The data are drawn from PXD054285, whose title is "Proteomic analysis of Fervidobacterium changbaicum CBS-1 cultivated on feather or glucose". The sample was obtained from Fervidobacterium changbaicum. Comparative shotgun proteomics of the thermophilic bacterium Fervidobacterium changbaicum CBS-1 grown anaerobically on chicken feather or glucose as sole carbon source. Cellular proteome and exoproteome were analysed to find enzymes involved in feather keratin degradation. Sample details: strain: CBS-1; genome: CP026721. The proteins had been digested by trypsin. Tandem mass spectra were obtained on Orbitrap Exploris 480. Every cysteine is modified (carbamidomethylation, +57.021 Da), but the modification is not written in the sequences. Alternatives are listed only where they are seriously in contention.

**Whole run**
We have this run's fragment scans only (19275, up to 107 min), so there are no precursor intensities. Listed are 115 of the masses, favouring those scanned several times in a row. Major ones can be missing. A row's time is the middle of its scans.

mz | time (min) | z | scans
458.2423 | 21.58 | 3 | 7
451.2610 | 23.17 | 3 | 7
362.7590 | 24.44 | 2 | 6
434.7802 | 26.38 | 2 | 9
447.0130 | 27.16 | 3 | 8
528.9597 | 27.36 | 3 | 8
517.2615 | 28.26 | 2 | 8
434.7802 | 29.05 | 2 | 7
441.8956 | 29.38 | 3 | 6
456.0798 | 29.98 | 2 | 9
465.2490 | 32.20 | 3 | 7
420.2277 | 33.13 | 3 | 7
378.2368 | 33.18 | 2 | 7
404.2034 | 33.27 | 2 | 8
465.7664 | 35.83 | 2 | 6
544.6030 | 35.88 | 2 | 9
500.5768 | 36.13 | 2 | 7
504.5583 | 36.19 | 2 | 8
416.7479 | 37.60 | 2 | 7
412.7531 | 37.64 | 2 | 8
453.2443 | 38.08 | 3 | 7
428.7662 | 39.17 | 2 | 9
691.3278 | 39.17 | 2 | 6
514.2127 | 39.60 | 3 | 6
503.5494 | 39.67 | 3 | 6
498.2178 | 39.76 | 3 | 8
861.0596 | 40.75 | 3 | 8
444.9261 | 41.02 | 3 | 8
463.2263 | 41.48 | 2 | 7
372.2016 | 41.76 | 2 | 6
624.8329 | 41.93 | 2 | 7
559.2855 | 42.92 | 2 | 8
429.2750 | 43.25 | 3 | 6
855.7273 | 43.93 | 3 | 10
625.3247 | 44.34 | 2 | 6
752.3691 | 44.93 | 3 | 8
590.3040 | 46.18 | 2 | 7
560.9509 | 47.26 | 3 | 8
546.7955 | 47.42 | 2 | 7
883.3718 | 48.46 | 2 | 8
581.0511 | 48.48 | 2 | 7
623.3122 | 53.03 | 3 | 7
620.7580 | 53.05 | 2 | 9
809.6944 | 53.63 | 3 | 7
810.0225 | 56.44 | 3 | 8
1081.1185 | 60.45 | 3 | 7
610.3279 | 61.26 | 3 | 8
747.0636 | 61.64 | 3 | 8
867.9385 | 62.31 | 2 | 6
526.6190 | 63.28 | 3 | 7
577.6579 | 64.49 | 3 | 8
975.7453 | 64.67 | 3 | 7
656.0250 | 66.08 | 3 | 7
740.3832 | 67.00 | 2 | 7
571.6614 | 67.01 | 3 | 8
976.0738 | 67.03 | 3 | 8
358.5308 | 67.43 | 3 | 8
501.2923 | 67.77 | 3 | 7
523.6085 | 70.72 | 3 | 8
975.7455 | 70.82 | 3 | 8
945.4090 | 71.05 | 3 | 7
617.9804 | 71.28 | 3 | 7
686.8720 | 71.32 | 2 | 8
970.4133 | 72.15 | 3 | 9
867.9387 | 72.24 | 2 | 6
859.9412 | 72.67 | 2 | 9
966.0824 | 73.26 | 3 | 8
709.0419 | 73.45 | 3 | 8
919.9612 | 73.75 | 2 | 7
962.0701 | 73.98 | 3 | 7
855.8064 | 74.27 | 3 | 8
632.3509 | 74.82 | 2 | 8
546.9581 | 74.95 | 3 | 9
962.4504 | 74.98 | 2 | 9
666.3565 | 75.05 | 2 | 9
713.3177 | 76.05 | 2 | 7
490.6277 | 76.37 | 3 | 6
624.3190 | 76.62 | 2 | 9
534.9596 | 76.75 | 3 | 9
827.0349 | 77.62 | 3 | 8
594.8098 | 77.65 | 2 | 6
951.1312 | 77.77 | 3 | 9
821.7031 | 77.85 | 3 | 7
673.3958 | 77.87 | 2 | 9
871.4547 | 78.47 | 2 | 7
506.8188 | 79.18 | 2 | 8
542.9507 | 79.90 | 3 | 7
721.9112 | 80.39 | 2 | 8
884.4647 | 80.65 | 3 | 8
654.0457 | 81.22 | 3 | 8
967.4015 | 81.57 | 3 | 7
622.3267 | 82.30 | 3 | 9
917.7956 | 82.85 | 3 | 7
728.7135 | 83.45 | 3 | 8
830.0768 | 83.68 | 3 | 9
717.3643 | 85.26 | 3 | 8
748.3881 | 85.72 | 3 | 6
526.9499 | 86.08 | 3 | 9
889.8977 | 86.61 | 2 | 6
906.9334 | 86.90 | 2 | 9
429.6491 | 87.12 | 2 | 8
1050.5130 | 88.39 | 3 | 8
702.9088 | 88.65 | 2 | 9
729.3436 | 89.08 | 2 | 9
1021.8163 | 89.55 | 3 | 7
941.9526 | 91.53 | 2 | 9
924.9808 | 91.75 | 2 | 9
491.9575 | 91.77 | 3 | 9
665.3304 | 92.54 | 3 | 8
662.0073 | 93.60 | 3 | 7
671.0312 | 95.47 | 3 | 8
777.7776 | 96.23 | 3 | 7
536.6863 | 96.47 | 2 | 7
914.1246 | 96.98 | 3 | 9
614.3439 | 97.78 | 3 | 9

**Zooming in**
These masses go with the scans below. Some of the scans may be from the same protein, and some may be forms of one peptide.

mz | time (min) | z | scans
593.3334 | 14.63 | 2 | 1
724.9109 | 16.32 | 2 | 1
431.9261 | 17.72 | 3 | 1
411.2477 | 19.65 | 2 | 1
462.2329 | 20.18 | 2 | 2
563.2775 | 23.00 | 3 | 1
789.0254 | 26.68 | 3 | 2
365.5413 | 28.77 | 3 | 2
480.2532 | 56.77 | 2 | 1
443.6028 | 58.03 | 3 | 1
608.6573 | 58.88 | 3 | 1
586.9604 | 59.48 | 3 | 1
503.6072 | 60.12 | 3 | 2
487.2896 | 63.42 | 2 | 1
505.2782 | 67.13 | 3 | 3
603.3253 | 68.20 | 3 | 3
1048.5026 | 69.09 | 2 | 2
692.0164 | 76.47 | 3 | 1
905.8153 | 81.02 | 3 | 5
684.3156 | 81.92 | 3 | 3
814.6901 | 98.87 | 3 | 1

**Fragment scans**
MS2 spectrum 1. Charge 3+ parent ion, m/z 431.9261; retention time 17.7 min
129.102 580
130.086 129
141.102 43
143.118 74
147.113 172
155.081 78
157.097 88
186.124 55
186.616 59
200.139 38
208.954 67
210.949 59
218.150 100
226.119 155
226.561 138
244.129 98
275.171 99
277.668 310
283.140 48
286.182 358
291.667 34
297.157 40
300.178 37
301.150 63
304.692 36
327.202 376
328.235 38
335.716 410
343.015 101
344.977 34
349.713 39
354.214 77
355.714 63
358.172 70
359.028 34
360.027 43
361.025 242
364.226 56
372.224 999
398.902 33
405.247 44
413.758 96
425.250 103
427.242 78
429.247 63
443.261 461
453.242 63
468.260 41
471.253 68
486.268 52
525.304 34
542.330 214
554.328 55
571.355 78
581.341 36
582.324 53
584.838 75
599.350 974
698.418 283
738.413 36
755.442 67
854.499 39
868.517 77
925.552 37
Annotation: y1-H2O at 129.102, y1-NH3 at 130.086, y1 at 147.113, y2-H2O at 200.139, y2 at 218.150, y10+++ at 398.902
Sequences that fit:
1. VHDKRVDILAK [possible]

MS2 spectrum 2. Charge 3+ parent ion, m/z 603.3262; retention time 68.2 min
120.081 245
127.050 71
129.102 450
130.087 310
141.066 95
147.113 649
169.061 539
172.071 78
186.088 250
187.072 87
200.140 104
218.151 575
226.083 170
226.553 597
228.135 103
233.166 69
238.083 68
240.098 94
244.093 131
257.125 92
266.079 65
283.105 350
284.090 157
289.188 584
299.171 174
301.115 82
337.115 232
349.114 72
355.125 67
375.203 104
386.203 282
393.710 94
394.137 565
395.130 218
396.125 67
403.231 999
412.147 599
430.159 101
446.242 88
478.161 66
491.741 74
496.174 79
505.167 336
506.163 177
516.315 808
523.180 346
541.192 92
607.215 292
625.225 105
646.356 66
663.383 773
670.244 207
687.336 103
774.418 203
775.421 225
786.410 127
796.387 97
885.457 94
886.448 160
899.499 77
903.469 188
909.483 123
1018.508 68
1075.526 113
Annotation: F immonium at 120.081, y1-H2O at 129.102, y1-NH3 at 130.087, y1 at 147.113, b7++ at 393.710, y7-H2O++ at 446.242, b6 at 687.336, b7 at 786.410, y6 at 796.387, b8 at 899.499, y7 at 909.483
Sequences that fit:
1. KRGESEVIIEEFMIK [probable]

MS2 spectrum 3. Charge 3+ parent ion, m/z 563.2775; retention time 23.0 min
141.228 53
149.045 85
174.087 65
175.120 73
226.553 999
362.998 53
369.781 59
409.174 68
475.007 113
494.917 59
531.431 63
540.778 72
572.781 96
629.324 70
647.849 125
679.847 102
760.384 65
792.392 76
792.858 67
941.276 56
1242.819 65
Annotation: a2 at 174.087, y1 at 175.120, y9-CH4SO++ at 540.778, y9++ at 572.781, y10++ at 629.324, y11-CH4SO++ at 647.849, y11++ at 679.847
Sequences that fit:
1. NSQTISEALHEM[Oxidation]RR [probable]

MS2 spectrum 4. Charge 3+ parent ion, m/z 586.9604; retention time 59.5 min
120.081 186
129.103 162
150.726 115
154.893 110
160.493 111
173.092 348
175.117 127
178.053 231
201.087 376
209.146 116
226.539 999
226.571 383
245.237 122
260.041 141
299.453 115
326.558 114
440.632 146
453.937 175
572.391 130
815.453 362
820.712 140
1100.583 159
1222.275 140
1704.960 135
Annotation: F immonium at 120.081, a2 at 173.092, y1 at 175.117, b2 at 201.087, y7 at 815.453, y10 at 1100.583
Sequences that fit:
1. AEEVTEDGLFSVHAVR [probable]

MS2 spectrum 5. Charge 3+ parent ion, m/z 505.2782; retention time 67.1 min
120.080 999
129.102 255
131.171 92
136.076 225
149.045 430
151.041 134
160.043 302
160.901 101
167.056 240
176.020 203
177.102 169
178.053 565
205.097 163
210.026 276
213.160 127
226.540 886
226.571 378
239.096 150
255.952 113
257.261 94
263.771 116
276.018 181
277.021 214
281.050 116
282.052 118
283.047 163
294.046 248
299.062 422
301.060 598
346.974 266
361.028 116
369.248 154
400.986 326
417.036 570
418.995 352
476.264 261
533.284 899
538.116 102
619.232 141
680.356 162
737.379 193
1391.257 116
Annotation: F immonium at 120.080, Y immonium at 136.076, y4 at 476.264, y5 at 533.284, y6 at 680.356, y7 at 737.379
Sequences that fit:
1. YKLVVSSGFGGMLR [probable]

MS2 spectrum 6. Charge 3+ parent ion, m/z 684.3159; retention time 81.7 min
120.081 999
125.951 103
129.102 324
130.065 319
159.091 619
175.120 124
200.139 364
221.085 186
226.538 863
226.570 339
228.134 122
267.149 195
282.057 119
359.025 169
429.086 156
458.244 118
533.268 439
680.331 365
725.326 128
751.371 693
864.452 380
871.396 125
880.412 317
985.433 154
Annotation: F immonium at 120.081, W immonium at 159.091, y1 at 175.120, a2 at 267.149, y4-H2O at 458.244, y5 at 533.268, y6 at 680.331, y7 at 751.371, b7 at 871.396, y8 at 880.412, b8 at 985.433
Sequences that fit:
1. FFKDGEFNWEAFGEATR [probable]

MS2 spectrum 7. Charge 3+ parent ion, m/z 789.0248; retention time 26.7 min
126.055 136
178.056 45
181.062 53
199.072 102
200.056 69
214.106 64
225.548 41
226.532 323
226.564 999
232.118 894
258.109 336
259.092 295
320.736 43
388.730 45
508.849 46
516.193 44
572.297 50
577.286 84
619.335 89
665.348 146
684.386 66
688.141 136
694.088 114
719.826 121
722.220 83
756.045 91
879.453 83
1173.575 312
Annotation: none
Sequences that fit: no confident match

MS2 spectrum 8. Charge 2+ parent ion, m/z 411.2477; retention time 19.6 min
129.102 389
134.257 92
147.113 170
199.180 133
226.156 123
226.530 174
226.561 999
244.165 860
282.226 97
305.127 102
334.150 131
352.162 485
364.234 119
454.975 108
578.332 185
Annotation: y1-H2O at 129.102, y1 at 147.113, a2 at 199.180, y2-H2O at 226.156, y2 at 244.165, internal HVD at 352.162, b3 at 364.234, b5 at 578.332
Sequences that fit:
1. LIHVDPK [possible]

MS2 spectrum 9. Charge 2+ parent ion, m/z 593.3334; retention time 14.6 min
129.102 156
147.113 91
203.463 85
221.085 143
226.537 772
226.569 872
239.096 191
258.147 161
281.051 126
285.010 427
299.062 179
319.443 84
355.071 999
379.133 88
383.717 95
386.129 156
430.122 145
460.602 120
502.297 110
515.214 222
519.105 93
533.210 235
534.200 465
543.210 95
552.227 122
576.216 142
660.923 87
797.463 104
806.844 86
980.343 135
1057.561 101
Annotation: y1-H2O at 129.102, y1 at 147.113, y2-NH3 at 258.147, y4 at 502.297, b7 at 797.463, y9 at 1057.561
Sequences that fit:
1. KGQQEIINQK [probable]

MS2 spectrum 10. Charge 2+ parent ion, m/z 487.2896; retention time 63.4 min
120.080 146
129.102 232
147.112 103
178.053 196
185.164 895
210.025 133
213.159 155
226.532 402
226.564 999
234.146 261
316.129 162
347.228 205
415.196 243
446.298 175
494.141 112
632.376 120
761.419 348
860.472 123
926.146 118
Annotation: y1-H2O at 129.102, y1 at 147.112, a2 at 185.164, b2 at 213.159, y2 at 234.146, internal EW at 316.129, y3 at 347.228, internal VEW at 415.196, y4 at 446.298, y5 at 632.376, y6 at 761.419
Sequences that fit:
1. LVEWVISK [confident]

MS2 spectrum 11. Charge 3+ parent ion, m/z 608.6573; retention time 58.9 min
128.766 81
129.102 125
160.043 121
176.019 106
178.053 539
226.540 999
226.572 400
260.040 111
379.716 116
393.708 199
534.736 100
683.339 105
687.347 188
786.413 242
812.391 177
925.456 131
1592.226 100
Relative to scan 2, the neutral mass is about 15.99 Da heavier. Recurring here: that scan's b6, b7 and b7++. Shifted by that mass: that scan's y6 to 812.391, y7 to 925.456.
Annotation: y1-H2O at 129.102, b7++ at 393.708, y5 at 683.339, b6 at 687.347, b7 at 786.413, y6 at 812.391, y7 at 925.456
Sequences that fit:
1. KRGESEVIIEEFM[Oxidation]IK [probable]

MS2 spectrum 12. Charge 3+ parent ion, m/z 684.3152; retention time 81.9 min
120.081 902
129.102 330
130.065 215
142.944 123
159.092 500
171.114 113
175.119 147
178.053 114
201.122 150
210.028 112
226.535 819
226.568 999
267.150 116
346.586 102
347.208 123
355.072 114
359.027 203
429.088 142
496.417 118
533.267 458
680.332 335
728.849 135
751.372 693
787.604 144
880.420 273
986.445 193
The same precursor as scan 6 and at about the same time. Shared peaks include scan 6's y1, y5, y6, y7 and y8.
Annotation: F immonium at 120.081, W immonium at 159.092, y1 at 175.119, a2 at 267.150, y3 at 347.208, y5 at 533.267, y6 at 680.332, y7 at 751.372, y8 at 880.420
Sequences that fit:
1. FFKDGEFNWEAFGEATR [probable]

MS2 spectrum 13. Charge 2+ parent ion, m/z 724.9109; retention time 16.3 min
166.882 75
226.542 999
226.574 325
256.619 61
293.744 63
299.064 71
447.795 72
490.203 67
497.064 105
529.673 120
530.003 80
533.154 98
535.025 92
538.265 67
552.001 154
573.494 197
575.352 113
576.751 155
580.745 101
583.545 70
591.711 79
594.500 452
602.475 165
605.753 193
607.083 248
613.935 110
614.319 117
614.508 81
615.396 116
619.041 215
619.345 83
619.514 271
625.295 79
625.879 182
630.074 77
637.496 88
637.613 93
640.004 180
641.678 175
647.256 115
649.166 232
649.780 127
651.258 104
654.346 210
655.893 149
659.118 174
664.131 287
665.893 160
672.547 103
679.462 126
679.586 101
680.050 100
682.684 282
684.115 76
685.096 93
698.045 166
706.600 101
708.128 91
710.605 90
Annotation: none
Sequences that fit: no reliable match

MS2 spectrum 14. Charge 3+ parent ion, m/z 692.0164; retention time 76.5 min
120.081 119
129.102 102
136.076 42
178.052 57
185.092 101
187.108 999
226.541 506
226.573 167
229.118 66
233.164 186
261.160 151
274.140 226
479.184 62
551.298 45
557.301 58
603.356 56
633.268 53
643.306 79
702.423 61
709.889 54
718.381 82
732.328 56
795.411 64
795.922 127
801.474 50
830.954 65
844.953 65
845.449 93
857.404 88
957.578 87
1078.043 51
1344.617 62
Annotation: F immonium at 120.081, y1-H2O at 129.102, a2 at 233.164, b2 at 261.160, y5 at 643.306, y7 at 857.404
Sequences that fit:
1. IFILDEATSNIDVETEHK [possible]

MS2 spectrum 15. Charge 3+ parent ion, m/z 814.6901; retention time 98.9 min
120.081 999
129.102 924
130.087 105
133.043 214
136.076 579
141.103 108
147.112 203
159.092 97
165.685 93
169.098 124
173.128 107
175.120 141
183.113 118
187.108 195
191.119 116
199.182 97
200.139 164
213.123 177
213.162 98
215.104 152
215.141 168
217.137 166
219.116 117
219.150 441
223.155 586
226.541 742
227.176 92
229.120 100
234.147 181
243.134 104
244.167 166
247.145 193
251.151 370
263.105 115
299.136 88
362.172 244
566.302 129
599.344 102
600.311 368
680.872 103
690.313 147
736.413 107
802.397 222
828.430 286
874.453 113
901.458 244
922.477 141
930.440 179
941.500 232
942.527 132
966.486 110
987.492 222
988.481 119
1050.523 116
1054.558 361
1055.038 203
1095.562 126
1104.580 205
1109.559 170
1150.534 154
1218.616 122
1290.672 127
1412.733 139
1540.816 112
Annotation: F immonium at 120.081, y1-H2O at 129.102, y1-NH3 at 130.087, C(cam) immonium at 133.043, Y immonium at 136.076, y1 at 147.112, y2 at 244.167, a2 at 299.136, internal DFV at 362.172, y7 at 600.311, y12 at 1150.534
Sequences that fit:
1. YYDFVEIMACYGGCIGGGGQPK [possible]

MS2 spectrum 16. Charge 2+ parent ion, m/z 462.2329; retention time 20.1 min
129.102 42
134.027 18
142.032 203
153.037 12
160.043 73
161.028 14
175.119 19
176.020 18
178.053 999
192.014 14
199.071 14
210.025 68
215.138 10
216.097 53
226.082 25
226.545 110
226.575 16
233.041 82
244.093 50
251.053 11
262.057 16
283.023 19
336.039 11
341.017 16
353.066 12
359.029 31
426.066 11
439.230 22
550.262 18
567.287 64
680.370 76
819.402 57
Annotation: y1 at 175.119, a2 at 216.097, b2-H2O at 226.082, b2 at 244.093, y3 at 439.230, y4-NH3 at 550.262, y4 at 567.287, y5 at 680.370
Sequences that fit:
1. NEIQTYR [likely]

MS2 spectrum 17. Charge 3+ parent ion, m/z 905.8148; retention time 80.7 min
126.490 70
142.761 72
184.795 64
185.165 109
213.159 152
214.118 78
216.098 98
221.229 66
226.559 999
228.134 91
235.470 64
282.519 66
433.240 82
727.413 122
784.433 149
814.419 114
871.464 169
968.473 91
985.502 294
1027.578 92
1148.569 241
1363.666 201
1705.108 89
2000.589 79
Annotation: a2 at 185.165, b2 at 213.159, internal VN at 214.118, internal SQ at 216.098, internal VQ at 228.134, y7 at 727.413, y8 at 784.433, b8 at 814.419, y9 at 871.464, y10-NH3 at 968.473, y10 at 985.502, y11 at 1148.569, y13 at 1363.666
Sequences that fit:
1. VIVQESGTLVVNISQYNSGPVVEGAR [probable]

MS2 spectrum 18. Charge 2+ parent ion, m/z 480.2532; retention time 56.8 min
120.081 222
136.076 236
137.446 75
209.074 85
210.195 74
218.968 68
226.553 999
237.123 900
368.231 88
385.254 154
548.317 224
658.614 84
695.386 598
Annotation: F immonium at 120.081, Y immonium at 136.076, a2 at 237.123, y3-NH3 at 368.231, y3 at 385.254, y4 at 548.317, y5 at 695.386
Sequences that fit:
1. TYFYPIR [confident]

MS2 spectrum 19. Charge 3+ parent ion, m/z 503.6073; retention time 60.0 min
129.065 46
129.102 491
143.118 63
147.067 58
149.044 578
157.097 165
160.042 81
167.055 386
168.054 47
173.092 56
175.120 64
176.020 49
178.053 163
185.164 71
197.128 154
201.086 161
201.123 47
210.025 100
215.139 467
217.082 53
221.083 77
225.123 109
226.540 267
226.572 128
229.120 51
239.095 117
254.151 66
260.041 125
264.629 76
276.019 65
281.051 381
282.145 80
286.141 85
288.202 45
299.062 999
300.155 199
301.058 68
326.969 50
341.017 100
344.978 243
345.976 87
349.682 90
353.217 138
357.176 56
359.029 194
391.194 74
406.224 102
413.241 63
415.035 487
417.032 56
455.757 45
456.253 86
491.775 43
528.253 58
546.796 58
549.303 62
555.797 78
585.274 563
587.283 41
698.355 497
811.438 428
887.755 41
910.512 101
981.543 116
Annotation: y1 at 175.120, a2 at 215.139, b2-H2O at 225.123, y4++ at 264.629, b3-H2O at 282.145, internal GVE at 286.141, b3 at 300.155, y6++ at 349.682, internal GVEA at 357.176, y3 at 391.194, y7++ at 406.224, internal EAVI at 413.241, y8++ at 455.757, y4 at 528.253, y10-H2O++ at 546.796, y10++ at 555.797, y5 at 585.274, y6 at 698.355, y7 at 811.438, y8 at 910.512
Sequences that fit:
1. ELGVEAVIIGHSER [confident]

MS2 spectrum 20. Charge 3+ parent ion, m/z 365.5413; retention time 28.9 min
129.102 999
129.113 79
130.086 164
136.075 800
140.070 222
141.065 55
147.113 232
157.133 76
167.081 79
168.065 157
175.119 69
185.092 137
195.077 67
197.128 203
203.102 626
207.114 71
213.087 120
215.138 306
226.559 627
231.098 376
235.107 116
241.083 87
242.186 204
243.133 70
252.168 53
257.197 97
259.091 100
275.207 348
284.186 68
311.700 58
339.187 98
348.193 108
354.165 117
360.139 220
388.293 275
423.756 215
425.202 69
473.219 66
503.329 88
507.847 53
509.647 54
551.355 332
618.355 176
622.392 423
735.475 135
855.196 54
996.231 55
Annotation: y1-H2O at 129.102, y1-NH3 at 130.086, Y immonium at 136.075, y1 at 147.113, a2 at 203.102, internal AY-CO at 207.114, b2-H2O at 213.087, internal EL-CO at 215.138, b2 at 231.098, internal AY at 235.107, internal EE-H2O at 241.083, internal LK at 242.186, internal EL at 243.133, y2-H2O at 257.197, internal EE at 259.091, y2 at 275.207, y5++ at 311.700, internal LAY at 348.193, b3 at 360.139, y3 at 388.293, y7-H2O++ at 423.756, b4 at 473.219, y4 at 551.355, y5 at 622.392, y6 at 735.475
Sequences that fit:
1. TEELAYLKK [confident]

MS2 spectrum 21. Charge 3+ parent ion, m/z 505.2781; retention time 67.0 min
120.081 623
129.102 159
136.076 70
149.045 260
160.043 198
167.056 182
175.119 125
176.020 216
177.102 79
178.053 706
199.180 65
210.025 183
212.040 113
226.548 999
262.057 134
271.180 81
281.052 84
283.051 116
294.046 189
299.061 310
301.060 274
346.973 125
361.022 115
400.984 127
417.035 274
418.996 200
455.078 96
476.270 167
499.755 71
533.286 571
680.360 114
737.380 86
The same precursor as scan 5 and at about the same time. The peaks in common include that scan's y4, y5, y6 and y7.
Annotation: F immonium at 120.081, Y immonium at 136.076, y1 at 175.119, y2-NH3 at 271.180, y4 at 476.270, y5 at 533.286, y6 at 680.360, y7 at 737.380
Sequences that fit:
1. YKLVVSSGFGGMLR [probable]

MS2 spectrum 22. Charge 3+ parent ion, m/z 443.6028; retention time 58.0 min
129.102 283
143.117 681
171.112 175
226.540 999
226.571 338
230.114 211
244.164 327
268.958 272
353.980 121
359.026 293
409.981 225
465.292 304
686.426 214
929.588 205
Annotation: y1-H2O at 129.102, a2 at 143.117, b2 at 171.112, y2 at 244.164, y8++ at 465.292, internal PFKITV at 686.426, y8 at 929.588
Sequences that fit:
1. GLTQPFKITVPK [probable]

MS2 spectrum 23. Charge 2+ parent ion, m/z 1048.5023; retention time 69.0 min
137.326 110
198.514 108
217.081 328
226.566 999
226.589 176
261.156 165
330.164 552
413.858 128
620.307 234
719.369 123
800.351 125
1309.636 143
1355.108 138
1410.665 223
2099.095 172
Annotation: b2 at 217.081, y2 at 261.156, b3 at 330.164, y5 at 620.307, y6 at 719.369, y12 at 1309.636, y13 at 1410.665
Sequences that fit:
1. SELVQETGNFNSAVEVMNK [probable]

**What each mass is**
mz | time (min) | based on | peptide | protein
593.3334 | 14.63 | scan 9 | KGQQEIINQK | ABC transporter substrate-binding protein (A0AAE5XCU7)
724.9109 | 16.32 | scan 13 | unlabelled | -
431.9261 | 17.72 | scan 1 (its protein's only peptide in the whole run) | VHDKRVDILAK (only a guess) | Redox-regulated ATPase YchF (A0ABX5QR88), if the peptide is right (rests on one peptide)
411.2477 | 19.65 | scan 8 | LIHVDPK (uncertain) | ABC transporter substrate-binding protein (A0AAE5XCU7), if the peptide is right
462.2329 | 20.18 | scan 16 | NEIQTYR (uncertain) | KRT10 of Homo sapiens (or a close relative), a contaminant, if the peptide is right
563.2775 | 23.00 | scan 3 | NSQTISEALHEM[Oxidation]RR | -
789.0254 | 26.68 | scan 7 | unlabelled | -
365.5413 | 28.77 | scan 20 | TEELAYLKK | KRT10 of Homo sapiens (or a close relative), a contaminant
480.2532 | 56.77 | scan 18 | TYFYPIR | ABC transporter substrate-binding protein (A0AAE5XCU7)
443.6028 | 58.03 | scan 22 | GLTQPFKITVPK | ABC transporter substrate-binding protein (A0AAE5XCU7)
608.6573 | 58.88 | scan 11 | KRGESEVIIEEFM[Oxidation]IK | -
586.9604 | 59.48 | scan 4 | AEEVTEDGLFSVHAVR | -
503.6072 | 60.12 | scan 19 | ELGVEAVIIGHSER | -
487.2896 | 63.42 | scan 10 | LVEWVISK | ABC transporter substrate-binding protein (A0AAE5XCU7)
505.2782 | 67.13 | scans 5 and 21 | YKLVVSSGFGGMLR | -
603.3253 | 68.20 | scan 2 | KRGESEVIIEEFMIK | -
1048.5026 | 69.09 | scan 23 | SELVQETGNFNSAVEVMNK | -
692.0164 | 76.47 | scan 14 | IFILDEATSNIDVETEHK (uncertain) | -
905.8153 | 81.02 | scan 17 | VIVQESGTLVVNISQYNSGPVVEGAR | -
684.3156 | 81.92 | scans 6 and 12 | FFKDGEFNWEAFGEATR | -
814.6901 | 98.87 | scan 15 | YYDFVEIMACYGGCIGGGGQPK (uncertain) | -

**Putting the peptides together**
- Scans 9, 10, 18 and 22: 4 peptides of ABC transporter substrate-binding protein (CBS1_08840, A0AAE5XCU7). These scans cover residues 91-102 and 263-287 of its 329 residues. Scan 8 may belong here too.